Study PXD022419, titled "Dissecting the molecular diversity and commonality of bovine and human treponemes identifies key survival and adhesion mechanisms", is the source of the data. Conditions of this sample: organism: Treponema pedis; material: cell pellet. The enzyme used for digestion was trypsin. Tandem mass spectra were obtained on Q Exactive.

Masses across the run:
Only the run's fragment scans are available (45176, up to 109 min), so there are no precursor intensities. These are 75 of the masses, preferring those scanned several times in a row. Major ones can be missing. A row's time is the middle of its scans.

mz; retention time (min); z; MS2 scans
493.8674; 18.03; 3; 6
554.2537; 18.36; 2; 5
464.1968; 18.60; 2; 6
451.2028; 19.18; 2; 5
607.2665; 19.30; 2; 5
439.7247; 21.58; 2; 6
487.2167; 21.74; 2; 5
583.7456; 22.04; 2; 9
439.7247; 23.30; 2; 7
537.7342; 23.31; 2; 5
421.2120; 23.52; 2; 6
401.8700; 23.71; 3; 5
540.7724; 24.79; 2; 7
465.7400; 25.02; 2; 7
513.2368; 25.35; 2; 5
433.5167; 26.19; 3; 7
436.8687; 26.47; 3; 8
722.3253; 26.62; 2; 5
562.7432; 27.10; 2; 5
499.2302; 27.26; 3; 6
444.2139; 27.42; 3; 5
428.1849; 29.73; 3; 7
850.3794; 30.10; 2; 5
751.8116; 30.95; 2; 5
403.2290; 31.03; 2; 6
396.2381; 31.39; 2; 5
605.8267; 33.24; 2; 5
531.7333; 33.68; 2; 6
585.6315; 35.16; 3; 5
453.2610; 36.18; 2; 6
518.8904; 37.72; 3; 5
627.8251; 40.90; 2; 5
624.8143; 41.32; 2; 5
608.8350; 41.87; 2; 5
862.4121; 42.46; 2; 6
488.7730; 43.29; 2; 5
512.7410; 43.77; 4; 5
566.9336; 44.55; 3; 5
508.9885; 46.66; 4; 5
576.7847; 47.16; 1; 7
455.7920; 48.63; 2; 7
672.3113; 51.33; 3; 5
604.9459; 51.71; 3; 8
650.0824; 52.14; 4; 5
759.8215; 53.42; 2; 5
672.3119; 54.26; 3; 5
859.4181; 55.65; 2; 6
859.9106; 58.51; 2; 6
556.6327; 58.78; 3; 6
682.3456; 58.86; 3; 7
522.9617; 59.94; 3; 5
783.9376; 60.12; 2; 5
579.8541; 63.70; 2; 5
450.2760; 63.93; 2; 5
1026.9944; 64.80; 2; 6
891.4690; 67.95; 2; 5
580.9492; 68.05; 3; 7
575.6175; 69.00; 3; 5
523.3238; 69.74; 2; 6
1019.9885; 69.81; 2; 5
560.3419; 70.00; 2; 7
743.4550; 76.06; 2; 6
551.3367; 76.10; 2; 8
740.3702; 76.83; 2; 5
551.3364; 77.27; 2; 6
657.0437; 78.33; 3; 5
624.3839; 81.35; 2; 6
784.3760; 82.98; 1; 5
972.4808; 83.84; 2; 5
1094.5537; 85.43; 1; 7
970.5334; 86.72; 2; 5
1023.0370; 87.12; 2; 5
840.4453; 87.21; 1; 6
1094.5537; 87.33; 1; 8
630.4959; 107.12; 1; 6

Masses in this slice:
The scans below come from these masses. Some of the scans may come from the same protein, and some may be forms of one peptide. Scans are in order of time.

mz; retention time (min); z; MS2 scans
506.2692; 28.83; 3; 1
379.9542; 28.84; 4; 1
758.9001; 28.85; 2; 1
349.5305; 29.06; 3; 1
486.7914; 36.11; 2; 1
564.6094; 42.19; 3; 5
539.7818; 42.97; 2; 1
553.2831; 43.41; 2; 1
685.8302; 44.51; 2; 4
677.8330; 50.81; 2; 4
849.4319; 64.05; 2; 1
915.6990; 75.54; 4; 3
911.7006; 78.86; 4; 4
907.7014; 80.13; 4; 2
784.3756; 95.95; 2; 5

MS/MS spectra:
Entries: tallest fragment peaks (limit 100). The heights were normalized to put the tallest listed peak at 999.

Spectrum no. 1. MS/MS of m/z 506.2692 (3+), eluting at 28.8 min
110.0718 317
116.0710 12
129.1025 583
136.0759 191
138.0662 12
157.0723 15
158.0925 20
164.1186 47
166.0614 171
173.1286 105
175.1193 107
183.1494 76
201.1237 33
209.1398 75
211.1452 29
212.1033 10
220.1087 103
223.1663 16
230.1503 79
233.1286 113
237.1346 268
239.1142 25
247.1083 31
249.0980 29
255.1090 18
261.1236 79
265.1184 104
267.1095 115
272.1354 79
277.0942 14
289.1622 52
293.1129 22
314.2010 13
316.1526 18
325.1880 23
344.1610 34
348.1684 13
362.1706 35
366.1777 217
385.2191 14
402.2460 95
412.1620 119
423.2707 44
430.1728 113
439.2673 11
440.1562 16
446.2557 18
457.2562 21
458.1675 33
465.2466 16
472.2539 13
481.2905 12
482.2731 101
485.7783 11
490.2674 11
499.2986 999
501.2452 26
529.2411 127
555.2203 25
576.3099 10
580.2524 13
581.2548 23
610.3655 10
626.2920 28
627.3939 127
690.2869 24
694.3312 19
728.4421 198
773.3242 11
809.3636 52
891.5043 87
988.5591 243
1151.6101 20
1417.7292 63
Best hit: VHEYPYTKPINR 0.99
Peak assignments:
| m/z | ion |
|---|---|
| 110.07 | imm H |
| 136.08 | imm Y |
| 158.09 | y1-NH3+ |
| 175.12 | y1+ |
| 183.15 | internal-PI-CO |
| 209.14 | a2+ |
| 211.15 | internal-PI |
| 230.15 | internal-TK |
| 233.13 | internal-YP-CO |
| 237.13 | b2+ |
| 239.11 | internal-HE-CO |
| 247.11 | internal-YT-H2O |
| 249.10 | internal-HE-H2O |
| 261.12 | internal-YP |
| 265.12 | internal-YT |
| 267.11 | internal-HE |
| 272.14 | y2-NH3+ |
| 289.16 | y2+ |
| 293.11 | internal-EY |
| 314.20 | y5++ |
| 325.19 | internal-PIN |
| 344.16 | internal-PYT-H2O |
| 348.17 | b3-H2O+ |
| 362.17 | internal-PYT |
| 366.18 | b3+ |
| 385.22 | y3-NH3+ |
| 402.25 | y3+ |
| 412.16 | internal-HEY-H2O |
| 430.17 | internal-HEY |
| 446.26 | y7++ |
| 481.29 | y4-H2O+ |
| 482.27 | y4-NH3+ |
| 485.78 | y8-H2O++ |
| 490.27 | internal-PYTK |
| 499.30 | y4+ |
| 501.25 | b8-NH3++ |
| 529.24 | b4+ |
| 576.31 | y9++ |
| 610.37 | y5-NH3+ |
| 626.29 | b5+ |
| 627.39 | y5+ |
| 728.44 | y6+ |
| 891.50 | y7+ |
| 988.56 | y8+ |
| 1417.73 | y11+ |

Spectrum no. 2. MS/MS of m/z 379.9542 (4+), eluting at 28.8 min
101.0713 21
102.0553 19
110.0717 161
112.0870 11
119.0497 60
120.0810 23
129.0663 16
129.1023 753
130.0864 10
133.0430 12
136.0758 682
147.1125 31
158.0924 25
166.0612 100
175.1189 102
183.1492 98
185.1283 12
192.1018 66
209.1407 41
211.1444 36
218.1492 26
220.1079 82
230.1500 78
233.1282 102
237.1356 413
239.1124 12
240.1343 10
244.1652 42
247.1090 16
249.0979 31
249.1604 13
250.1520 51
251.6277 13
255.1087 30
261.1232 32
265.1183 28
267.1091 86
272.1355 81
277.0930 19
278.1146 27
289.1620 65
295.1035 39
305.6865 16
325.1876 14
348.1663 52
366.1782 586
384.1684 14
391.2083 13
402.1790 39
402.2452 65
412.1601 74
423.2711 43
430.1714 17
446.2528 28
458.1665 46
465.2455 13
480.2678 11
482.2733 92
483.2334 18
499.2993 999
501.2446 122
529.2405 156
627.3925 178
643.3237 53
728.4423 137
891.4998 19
The same neutral mass as scan 1, in a different charge state and at about the same time. The peaks in common include that scan's y1+, y2+, y3+, y4+, y5+, y6+, y7+ and y7++.
Best hit: VHEYPYTKPINR 0.99
Peak assignments:
| m/z | ion |
|---|---|
| 102.06 | imm E |
| 110.07 | imm H |
| 112.09 | imm R-NH3 |
| 136.08 | imm Y |
| 158.09 | y1-NH3+ |
| 175.12 | y1+ |
| 183.15 | internal-PI-CO |
| 209.14 | a2+ |
| 211.14 | internal-PI |
| 230.15 | internal-TK |
| 233.13 | internal-YP-CO |
| 237.14 | b2+ |
| 239.11 | internal-HE-CO |
| 247.11 | internal-YT-H2O |
| 249.10 | internal-HE-H2O |
| 250.15 | y4++ |
| 261.12 | internal-YP |
| 265.12 | internal-YT |
| 267.11 | internal-HE |
| 272.14 | y2-NH3+ |
| 289.16 | y2+ |
| 305.69 | y5-NH3++ |
| 325.19 | internal-PIN |
| 348.17 | b3-H2O+ |
| 366.18 | b3+ |
| 402.25 | y3+ |
| 412.16 | internal-HEY-H2O |
| 430.17 | internal-HEY |
| 446.25 | y7++ |
| 482.27 | y4-NH3+ |
| 499.30 | y4+ |
| 501.24 | b8-NH3++ |
| 529.24 | b4+ |
| 627.39 | y5+ |
| 728.44 | y6+ |
| 891.50 | y7+ |

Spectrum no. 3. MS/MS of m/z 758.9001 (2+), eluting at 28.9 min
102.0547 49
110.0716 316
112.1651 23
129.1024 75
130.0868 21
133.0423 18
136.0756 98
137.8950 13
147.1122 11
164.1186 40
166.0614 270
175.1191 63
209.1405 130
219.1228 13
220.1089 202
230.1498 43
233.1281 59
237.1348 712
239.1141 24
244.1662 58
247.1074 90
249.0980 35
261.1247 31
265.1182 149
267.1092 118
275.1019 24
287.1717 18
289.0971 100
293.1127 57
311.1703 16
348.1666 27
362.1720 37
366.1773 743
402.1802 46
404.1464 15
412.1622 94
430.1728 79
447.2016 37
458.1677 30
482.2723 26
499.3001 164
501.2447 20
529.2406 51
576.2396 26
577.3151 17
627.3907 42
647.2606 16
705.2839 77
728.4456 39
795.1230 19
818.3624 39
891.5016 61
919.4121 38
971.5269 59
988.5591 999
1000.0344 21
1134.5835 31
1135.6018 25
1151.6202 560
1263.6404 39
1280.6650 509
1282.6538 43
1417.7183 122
Same neutral mass as scan 1, at another charge and at about the same time. The peaks in common include that scan's b4+, y1+, y4+, y5+, y6+, y7+, y8+ and y11+.
Best hit: VHEYPYTKPINR 0.99
Peak assignments:
| m/z | ion |
|---|---|
| 102.05 | imm E |
| 110.07 | imm H |
| 136.08 | imm Y |
| 175.12 | y1+ |
| 209.14 | a2+ |
| 219.12 | b2-H2O+ |
| 230.15 | internal-TK |
| 233.13 | internal-YP-CO |
| 237.13 | b2+ |
| 239.11 | internal-HE-CO |
| 247.11 | internal-YT-H2O |
| 249.10 | internal-HE-H2O |
| 261.12 | internal-YP |
| 265.12 | internal-YT |
| 267.11 | internal-HE |
| 275.10 | internal-EY-H2O |
| 293.11 | internal-EY |
| 348.17 | b3-H2O+ |
| 362.17 | internal-PYT |
| 366.18 | b3+ |
| 412.16 | internal-HEY-H2O |
| 430.17 | internal-HEY |
| 482.27 | y4-NH3+ |
| 499.30 | y4+ |
| 501.24 | b8-NH3++ |
| 529.24 | b4+ |
| 627.39 | y5+ |
| 728.45 | y6+ |
| 891.50 | y7+ |
| 971.53 | y8-NH3+ |
| 988.56 | y8+ |
| 1151.62 | y9+ |
| 1263.64 | y10-NH3+ |
| 1280.67 | y10+ |
| 1417.72 | y11+ |

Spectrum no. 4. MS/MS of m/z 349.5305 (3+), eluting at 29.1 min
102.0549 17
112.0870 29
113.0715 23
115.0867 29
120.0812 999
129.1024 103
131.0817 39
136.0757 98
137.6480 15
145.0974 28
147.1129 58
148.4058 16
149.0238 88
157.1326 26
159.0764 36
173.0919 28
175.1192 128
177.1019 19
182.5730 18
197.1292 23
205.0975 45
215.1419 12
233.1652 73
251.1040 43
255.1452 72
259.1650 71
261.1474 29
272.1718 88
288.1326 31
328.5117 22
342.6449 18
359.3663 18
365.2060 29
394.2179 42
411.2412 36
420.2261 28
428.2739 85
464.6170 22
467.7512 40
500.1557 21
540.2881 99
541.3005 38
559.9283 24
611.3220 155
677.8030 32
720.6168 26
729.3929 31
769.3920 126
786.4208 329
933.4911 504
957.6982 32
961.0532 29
Best hit: IFGTAERPR 0.99
Peak assignments:
| m/z | ion |
|---|---|
| 102.05 | imm E |
| 112.09 | imm R-NH3 |
| 120.08 | imm F |
| 131.08 | internal-GT-CO |
| 145.10 | internal-TA-CO |
| 159.08 | internal-GT |
| 173.09 | internal-TA |
| 175.12 | y1+ |
| 177.10 | internal-FG-CO |
| 205.10 | internal-FG |
| 233.17 | a2+ |
| 255.15 | y2-NH3+ |
| 272.17 | y2+ |
| 365.21 | y6++ |
| 428.27 | y3+ |
| 540.29 | y4-NH3+ |
| 611.32 | y5-NH3+ |
| 769.39 | y7-NH3+ |
| 786.42 | y7+ |
| 933.49 | y8+ |

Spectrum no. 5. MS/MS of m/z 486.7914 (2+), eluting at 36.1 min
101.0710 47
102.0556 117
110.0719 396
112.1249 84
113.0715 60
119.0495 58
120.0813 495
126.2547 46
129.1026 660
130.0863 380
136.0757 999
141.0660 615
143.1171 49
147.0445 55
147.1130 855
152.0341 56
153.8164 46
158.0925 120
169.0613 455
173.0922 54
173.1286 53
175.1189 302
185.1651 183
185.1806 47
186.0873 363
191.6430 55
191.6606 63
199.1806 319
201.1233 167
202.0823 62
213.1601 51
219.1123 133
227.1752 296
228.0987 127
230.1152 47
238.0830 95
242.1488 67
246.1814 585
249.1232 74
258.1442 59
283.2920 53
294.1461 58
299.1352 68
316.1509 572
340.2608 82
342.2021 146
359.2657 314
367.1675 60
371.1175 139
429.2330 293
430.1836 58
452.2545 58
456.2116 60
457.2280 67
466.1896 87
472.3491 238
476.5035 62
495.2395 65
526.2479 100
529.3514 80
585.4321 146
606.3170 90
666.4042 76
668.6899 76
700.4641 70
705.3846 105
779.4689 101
Best hit: ANSDLIIVK 0.99
Peak assignments:
| m/z | ion |
|---|---|
| 129.10 | y1-H2O+ |
| 130.09 | y1-NH3+ |
| 147.11 | y1+ |
| 158.09 | a2+ |
| 169.06 | b2-NH3+ |
| 186.09 | b2+ |
| 246.18 | y2+ |
| 316.15 | internal-SDL |
| 340.26 | internal-LII |
| 342.20 | internal-DLI |
| 359.27 | y3+ |
| 371.12 | b4-NH3+ |
| 429.23 | internal-SDLI |
| 472.35 | y4+ |
| 585.43 | y5+ |
| 700.46 | y6+ |

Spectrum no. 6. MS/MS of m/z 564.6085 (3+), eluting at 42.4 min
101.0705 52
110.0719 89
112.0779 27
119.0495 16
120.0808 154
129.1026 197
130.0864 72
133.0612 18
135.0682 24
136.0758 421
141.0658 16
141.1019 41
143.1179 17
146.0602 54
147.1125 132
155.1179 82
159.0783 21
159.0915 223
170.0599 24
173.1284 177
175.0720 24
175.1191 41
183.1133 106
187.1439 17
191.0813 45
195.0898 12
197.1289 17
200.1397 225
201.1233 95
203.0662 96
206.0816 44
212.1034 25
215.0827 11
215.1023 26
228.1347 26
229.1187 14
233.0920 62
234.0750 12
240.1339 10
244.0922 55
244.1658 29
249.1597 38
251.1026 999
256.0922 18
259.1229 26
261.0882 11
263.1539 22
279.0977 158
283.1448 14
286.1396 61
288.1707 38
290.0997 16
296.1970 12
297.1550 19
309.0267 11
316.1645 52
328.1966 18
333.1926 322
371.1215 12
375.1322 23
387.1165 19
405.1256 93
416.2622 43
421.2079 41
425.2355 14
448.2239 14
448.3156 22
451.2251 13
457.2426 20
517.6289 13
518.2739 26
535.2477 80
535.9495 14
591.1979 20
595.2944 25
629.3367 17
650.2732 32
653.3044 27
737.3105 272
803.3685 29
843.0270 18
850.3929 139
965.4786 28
Best hit: not identified

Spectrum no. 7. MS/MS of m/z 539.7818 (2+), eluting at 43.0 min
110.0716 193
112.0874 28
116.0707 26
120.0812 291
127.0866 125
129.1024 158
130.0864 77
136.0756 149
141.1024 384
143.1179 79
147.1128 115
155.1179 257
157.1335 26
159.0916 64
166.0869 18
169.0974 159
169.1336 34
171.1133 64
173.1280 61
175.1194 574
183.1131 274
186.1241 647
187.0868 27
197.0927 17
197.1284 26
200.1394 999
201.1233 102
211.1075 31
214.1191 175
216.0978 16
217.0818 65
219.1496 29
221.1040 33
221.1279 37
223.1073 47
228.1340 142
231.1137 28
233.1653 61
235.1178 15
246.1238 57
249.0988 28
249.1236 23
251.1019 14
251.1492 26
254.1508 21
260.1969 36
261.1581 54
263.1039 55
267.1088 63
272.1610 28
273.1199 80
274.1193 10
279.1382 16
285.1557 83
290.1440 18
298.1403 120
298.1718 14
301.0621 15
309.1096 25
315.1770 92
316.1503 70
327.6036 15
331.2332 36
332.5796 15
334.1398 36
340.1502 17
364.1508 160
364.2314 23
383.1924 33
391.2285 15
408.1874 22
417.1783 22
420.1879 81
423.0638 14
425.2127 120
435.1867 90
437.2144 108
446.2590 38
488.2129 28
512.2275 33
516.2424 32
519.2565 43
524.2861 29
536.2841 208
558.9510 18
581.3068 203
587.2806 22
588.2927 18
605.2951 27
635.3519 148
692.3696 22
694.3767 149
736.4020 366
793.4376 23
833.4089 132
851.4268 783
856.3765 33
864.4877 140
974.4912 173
Best hit: NIDTVVFDR 0.99
Peak assignments:
| m/z | ion |
|---|---|
| 112.09 | imm R-NH3 |
| 120.08 | imm F |
| 175.12 | y1+ |
| 200.14 | a2+ |
| 211.11 | b2-NH3+ |
| 228.13 | b2+ |
| 273.12 | y2-NH3+ |
| 290.14 | y2+ |
| 298.14 | internal-DTV-H2O |
| 316.15 | internal-DTV |
| 420.19 | y3-NH3+ |
| 437.21 | y3+ |
| 519.26 | y4-NH3+ |
| 536.28 | y4+ |
| 635.35 | y5+ |
| 736.40 | y6+ |
| 833.41 | y7-H2O+ |
| 851.43 | y7+ |
Apparently also in the isolation window: NVAVTFDAIK/2 at m/z 539.30, with y1+ 147.11, b2+ 214.12, y2+ 260.20, b3+ 285.16, y3+ 331.23, y4+ 446.26, y6+ 694.38, y8+ 864.49

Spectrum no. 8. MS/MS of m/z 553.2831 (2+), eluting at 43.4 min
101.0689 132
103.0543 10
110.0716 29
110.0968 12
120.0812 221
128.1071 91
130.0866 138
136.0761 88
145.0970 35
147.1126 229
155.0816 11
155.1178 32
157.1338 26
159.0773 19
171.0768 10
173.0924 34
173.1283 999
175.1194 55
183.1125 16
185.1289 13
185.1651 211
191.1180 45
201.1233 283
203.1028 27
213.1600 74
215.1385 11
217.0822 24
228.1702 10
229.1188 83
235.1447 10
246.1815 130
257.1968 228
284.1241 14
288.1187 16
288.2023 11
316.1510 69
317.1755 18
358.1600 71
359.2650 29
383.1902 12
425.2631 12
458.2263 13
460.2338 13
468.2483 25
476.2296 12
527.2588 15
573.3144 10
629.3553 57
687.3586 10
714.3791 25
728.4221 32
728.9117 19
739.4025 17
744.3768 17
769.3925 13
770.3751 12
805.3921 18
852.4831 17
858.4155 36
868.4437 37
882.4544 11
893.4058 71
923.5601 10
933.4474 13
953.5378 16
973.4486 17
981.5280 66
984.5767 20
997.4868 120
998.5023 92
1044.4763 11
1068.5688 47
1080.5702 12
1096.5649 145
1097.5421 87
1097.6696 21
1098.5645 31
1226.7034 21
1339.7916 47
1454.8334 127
Best hit: IVYDFTGYK 0.90
Peak assignments:
| m/z | ion |
|---|---|
| 120.08 | imm F |
| 130.09 | y1-NH3+ |
| 136.08 | imm Y |
| 147.11 | y1+ |
| 185.17 | a2+ |
| 213.16 | b2+ |
| 468.25 | y4+ |
| 893.41 | y7+ |
Apparently also in the isolation window: TVDLEISRPGEVIVK/3 at m/z 552.32, with b2+ 201.12, y2+ 246.18, b3+ 316.15, y3+ 359.27, b10+ 1068.57, y10+ 1097.67, y11+ 1226.70, y12+ 1339.79

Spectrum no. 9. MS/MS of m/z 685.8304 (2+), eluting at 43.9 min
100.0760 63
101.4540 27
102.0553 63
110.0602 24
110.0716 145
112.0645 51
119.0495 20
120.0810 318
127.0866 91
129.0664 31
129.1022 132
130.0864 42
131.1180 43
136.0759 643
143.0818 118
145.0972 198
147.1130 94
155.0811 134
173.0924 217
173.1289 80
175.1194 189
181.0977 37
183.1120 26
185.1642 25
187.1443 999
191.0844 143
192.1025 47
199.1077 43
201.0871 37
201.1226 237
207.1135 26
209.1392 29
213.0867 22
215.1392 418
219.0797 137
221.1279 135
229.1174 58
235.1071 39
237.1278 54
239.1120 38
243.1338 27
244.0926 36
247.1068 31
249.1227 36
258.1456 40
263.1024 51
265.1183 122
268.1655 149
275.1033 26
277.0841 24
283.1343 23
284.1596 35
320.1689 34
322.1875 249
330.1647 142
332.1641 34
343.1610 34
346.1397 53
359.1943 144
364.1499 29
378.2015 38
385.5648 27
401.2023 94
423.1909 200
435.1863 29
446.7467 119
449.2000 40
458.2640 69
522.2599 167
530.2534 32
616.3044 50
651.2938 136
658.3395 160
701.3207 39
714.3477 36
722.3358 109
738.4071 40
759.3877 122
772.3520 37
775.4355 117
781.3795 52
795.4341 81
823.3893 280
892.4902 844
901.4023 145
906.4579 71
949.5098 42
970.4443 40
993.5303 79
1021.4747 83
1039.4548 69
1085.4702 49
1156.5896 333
Best hit: ATLDFTAEVM[Oxidation]EK 0.99
Peak assignments:
| m/z | ion |
|---|---|
| 102.06 | imm E |
| 120.08 | imm F |
| 129.10 | y1-H2O+ |
| 130.09 | y1-NH3+ |
| 145.10 | a2+ |
| 147.11 | y1+ |
| 155.08 | b2-H2O+ |
| 173.09 | b2+ |
| 258.15 | y2-H2O+ |
| 268.17 | b3-H2O+ |
| 330.16 | internal-TLD |
| 346.14 | internal-DFT-H2O |
| 359.19 | y3-CH4SO+ |
| 364.15 | internal-DFT |
| 401.20 | b4+ |
| 423.19 | y3+ |
| 435.19 | internal-DFTA |
| 449.20 | internal-FTAE |
| 458.26 | y4-CH4SO+ |
| 522.26 | y4+ |
| 530.25 | b5-H2O+ |
| 651.29 | y5+ |
| 658.34 | y6-CH4SO+ |
| 722.34 | y6+ |
| 759.39 | y7-CH4SO+ |
| 823.39 | y7+ |
| 906.46 | y8-CH4SO+ |
| 970.44 | y8+ |
| 1085.47 | y9+ |
Apparently also in the isolation window: TIYTPGSTVLYR/2 at m/z 685.87, with y1+ 175.12, b2+ 215.14, b3+ 378.20, y7+ 795.43, y8+ 892.49, y9+ 993.53

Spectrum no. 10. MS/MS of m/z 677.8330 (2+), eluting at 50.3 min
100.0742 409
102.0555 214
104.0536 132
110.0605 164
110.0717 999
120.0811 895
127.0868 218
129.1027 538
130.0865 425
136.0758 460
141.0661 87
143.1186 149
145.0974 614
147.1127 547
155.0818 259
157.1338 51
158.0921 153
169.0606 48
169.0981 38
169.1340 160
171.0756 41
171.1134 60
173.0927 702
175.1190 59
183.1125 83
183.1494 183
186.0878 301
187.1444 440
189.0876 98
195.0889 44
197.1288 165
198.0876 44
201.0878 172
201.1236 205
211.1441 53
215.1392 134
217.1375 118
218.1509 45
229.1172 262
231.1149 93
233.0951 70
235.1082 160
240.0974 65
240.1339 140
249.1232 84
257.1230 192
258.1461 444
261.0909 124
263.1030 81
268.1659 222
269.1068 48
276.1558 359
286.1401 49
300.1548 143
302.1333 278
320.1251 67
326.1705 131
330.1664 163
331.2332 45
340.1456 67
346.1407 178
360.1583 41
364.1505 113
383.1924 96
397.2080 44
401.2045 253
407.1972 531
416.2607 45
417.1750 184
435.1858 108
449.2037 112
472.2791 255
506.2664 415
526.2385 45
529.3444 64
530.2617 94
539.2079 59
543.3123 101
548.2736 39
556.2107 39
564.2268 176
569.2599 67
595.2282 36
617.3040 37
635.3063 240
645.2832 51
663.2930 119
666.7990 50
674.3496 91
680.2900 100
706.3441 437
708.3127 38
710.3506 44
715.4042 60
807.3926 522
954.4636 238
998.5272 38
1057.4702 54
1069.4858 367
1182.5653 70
Against scan 9, the neutral mass is about 15.99 Da lighter. Recurring here: scan 9's b2+, b4+ and y1+. Shifted by that mass: that scan's y3+ to 407.20, y4+ to 506.27, y5+ to 635.31, y6+ to 706.34, y7+ to 807.39.
Best hit: ATLDFTAEVMEK 0.99
Peak assignments:
| m/z | ion |
|---|---|
| 102.06 | imm E |
| 104.05 | imm M |
| 120.08 | imm F |
| 129.10 | y1-H2O+ |
| 130.09 | y1-NH3+ |
| 145.10 | a2+ |
| 147.11 | y1+ |
| 155.08 | b2-H2O+ |
| 173.09 | b2+ |
| 187.14 | internal-TL-CO |
| 197.13 | internal-TL-H2O |
| 201.09 | internal-AE |
| 201.12 | internal-LD-CO |
| 215.14 | internal-TL |
| 229.12 | internal-LD |
| 231.11 | internal-VM |
| 233.10 | internal-ME-CO |
| 235.11 | internal-DF-CO |
| 249.12 | internal-FT |
| 258.15 | y2-H2O+ |
| 261.09 | internal-ME |
| 263.10 | internal-DF |
| 268.17 | b3-H2O+ |
| 276.16 | y2+ |
| 300.15 | internal-AEV |
| 302.13 | internal-TAE |
| 330.17 | internal-TLD |
| 346.14 | internal-DFT-H2O |
| 360.16 | internal-EVM |
| 364.15 | internal-DFT |
| 383.19 | b4-H2O+ |
| 401.20 | b4+ |
| 407.20 | y3+ |
| 435.19 | internal-DFTA |
| 449.20 | internal-FTAE |
| 506.27 | y4+ |
| 526.24 | y9-H2O++ |
| 530.26 | b5-H2O+ |
| 548.27 | b5+ |
| 617.30 | y5-H2O+ |
| 635.31 | y5+ |
| 706.34 | y6+ |
| 807.39 | y7+ |
| 954.46 | y8+ |
| 1069.49 | y9+ |
| 1182.57 | y10+ |

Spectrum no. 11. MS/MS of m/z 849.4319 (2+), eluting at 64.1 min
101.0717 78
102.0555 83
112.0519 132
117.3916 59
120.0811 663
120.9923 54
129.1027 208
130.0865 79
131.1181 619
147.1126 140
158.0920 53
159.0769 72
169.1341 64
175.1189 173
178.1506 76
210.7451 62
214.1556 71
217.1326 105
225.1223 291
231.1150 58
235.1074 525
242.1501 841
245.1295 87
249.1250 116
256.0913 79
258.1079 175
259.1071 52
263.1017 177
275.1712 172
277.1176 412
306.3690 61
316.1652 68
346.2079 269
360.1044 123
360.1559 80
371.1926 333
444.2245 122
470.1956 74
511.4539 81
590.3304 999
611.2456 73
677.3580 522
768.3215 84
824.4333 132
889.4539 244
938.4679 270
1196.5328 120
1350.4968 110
Best hit: LQEFELNFSPFAGAK 0.99
Peak assignments:
| m/z | ion |
|---|---|
| 101.07 | imm Q |
| 102.06 | imm E |
| 120.08 | imm F |
| 129.10 | y1-H2O+ |
| 130.09 | y1-NH3+ |
| 147.11 | y1+ |
| 214.16 | a2+ |
| 217.13 | internal-PF-CO |
| 225.12 | b2-NH3+ |
| 235.11 | internal-FS |
| 242.15 | b2+ |
| 245.13 | internal-PF |
| 249.13 | internal-EF-CO |
| 258.11 | internal-QE |
| 259.11 | internal-EF-H2O |
| 275.17 | y3+ |
| 277.12 | internal-EF |
| 316.17 | internal-PFA |
| 346.21 | y4+ |
| 371.19 | b3+ |
| 444.22 | internal-PFAGA |
| 590.33 | y6+ |
| 677.36 | y7+ |
| 824.43 | y8+ |
| 938.47 | y9+ |

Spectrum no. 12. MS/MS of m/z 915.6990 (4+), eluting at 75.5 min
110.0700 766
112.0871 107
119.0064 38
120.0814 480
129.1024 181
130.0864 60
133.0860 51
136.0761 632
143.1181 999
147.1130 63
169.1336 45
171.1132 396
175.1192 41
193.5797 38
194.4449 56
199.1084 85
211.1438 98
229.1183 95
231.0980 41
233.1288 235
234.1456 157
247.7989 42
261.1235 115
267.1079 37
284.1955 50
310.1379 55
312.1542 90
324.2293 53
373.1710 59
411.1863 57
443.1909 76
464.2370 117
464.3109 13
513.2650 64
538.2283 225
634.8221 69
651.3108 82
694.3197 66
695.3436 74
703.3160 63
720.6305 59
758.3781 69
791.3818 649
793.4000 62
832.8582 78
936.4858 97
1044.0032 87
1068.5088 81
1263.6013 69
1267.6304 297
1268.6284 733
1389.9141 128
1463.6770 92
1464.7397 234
Best hit: GLIDDGIHPPTM[Oxidation]YFPLIVHEALM[Oxidation]FEPTETESK 0.90
Peak assignments:
| m/z | ion |
|---|---|
| 110.07 | imm H |
| 120.08 | imm F |
| 129.10 | y1-H2O+ |
| 130.09 | y1-NH3+ |
| 136.08 | imm Y |
| 143.12 | a2+ |
| 147.11 | y1+ |
| 171.11 | b2+ |
| 199.11 | internal-PT |
| 211.14 | internal-PL |
| 229.12 | internal-ID |
| 231.10 | internal-TE |
| 234.15 | y2+ |
| 267.11 | internal-HE |
| 284.20 | b3+ |
| 324.23 | internal-PLI |
| 464.24 | y4+ |
| 694.32 | y6+ |
| 791.38 | y7+ |
| 1044.00 | y18++ |
| 1263.60 | b12+ |

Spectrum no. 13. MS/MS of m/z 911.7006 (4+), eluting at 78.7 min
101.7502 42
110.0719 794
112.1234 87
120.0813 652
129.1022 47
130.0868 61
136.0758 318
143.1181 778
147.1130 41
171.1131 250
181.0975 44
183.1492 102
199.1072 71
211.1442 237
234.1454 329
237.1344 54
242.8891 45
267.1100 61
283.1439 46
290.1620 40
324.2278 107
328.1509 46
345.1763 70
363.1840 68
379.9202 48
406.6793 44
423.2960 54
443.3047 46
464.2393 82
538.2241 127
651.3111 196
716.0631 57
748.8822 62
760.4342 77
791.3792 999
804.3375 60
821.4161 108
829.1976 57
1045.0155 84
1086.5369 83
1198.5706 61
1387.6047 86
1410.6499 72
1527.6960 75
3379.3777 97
Against scan 12, this peptide measures about 15.99 Da lighter. Recurring here: scan 12's b2+, y1+, y2+, y4+ and y7+.
Best hit: GLIDDGIHPPTMYFPLIVHEALM[Oxidation]FEPTETESK 0.85; or none of these 0.15
Peak assignments:
| m/z | ion |
|---|---|
| 110.07 | imm H |
| 120.08 | imm F |
| 129.10 | y1-H2O+ |
| 130.09 | y1-NH3+ |
| 136.08 | imm Y |
| 143.12 | a2+ |
| 147.11 | y1+ |
| 171.11 | b2+ |
| 181.10 | internal-PT-H2O |
| 183.15 | internal-PL-CO |
| 199.11 | internal-PT |
| 211.14 | internal-PL |
| 234.15 | y2+ |
| 237.13 | internal-VH |
| 267.11 | internal-HE |
| 324.23 | internal-PLI |
| 328.15 | internal-EPT |
| 345.18 | y3-H2O+ |
| 363.18 | y3+ |
| 423.30 | internal-PLIV |
| 464.24 | y4+ |
| 791.38 | y7+ |
| 821.42 | b8+ |
| 1527.70 | y13+ |

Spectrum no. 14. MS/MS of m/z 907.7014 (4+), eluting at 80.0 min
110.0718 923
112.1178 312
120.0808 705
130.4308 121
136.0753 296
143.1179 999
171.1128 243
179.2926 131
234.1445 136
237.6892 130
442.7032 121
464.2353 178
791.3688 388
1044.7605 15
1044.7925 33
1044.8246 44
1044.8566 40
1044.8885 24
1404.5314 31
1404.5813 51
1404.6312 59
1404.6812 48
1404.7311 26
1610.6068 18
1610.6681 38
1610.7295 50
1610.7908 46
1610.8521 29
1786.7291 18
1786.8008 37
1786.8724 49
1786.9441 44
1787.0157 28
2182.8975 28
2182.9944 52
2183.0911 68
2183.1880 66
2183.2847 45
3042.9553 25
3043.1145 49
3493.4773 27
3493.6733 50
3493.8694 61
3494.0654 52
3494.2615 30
Relative to scan 13, this peptide measures about 16.00 Da lighter. Recurring here: that scan's b2+, y2+, y4+ and y7+.
Best hit: GLIDDGIHPPTMYFPLIVHEALMFEPTETESK 0.60; or none of these 0.40
Peak assignments:
| m/z | ion |
|---|---|
| 110.07 | imm H |
| 120.08 | imm F |
| 136.08 | imm Y |
| 143.12 | a2+ |
| 171.11 | b2+ |
| 234.14 | y2+ |
| 464.24 | y4+ |
| 791.37 | y7+ |

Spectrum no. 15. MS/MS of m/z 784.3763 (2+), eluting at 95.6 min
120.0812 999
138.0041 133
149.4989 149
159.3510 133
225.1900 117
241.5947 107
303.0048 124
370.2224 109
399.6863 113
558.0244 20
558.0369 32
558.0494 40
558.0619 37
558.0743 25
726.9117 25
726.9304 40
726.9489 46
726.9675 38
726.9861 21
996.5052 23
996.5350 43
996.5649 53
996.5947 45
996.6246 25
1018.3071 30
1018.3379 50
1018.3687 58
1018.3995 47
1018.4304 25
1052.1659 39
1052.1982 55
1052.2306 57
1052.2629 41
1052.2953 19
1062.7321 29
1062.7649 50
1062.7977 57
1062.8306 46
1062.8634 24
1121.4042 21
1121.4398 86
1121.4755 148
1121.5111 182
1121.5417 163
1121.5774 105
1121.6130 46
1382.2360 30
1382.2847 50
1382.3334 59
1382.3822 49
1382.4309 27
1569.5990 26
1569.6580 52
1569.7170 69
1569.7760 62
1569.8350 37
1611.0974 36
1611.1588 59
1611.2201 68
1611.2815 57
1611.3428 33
Best hit: unidentified

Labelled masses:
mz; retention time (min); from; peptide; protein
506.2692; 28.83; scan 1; VHEYPYTKPINR; gcvP2
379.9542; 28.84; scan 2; VHEYPYTKPINR; gcvP2
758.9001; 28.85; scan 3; VHEYPYTKPINR; gcvP2
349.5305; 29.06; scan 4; IFGTAERPR; a variant or close relative of rplR
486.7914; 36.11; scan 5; ANSDLIIVK; Lipoprotein (S5ZUU4)
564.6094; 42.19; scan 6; unlabelled; -
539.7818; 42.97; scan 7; NIDTVVFDR; rplR
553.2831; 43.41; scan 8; IVYDFTGYK; Lipoprotein (S5ZUU4)
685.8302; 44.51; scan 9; ATLDFTAEVM[Oxidation]EK; gcvP2
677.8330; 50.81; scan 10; ATLDFTAEVMEK; gcvP2
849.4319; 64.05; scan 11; LQEFELNFSPFAGAK; Lipoprotein (S5ZUU4)
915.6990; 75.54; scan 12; GLIDDGIHPPTM[Oxidation]YFPLIVHEALM[Oxidation]FEPTETESK; gcvP2
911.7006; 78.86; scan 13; GLIDDGIHPPTMYFPLIVHEALM[Oxidation]FEPTETESK; gcvP2
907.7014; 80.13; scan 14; GLIDDGIHPPTMYFPLIVHEALMFEPTETESK (uncertain); gcvP2, if the peptide is right
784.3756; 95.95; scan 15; unlabelled; -

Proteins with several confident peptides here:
- Scans 1, 2, 3, 9, 10, 12 and 13: 3 peptides of Probable glycine dehydrogenase (decarboxylating) subunit 2 (gcvP2, S6A4C1, Treponema pedis). These scans cover residues 396-439 and 451-462 of its 483 residues. Scan 14 may belong here too.
- Scans 4 and 7: 2 peptides of Large ribosomal subunit protein uL18 (rplR, A0A0B7H2R4, Treponema phagedenis) or of its close relatives.
- Scans 5, 8 and 11: 3 peptides of Lipoprotein (TPE_1480, S5ZUU4, Treponema pedis). These scans cover residues 81-98 and 124-138 of its 146 residues.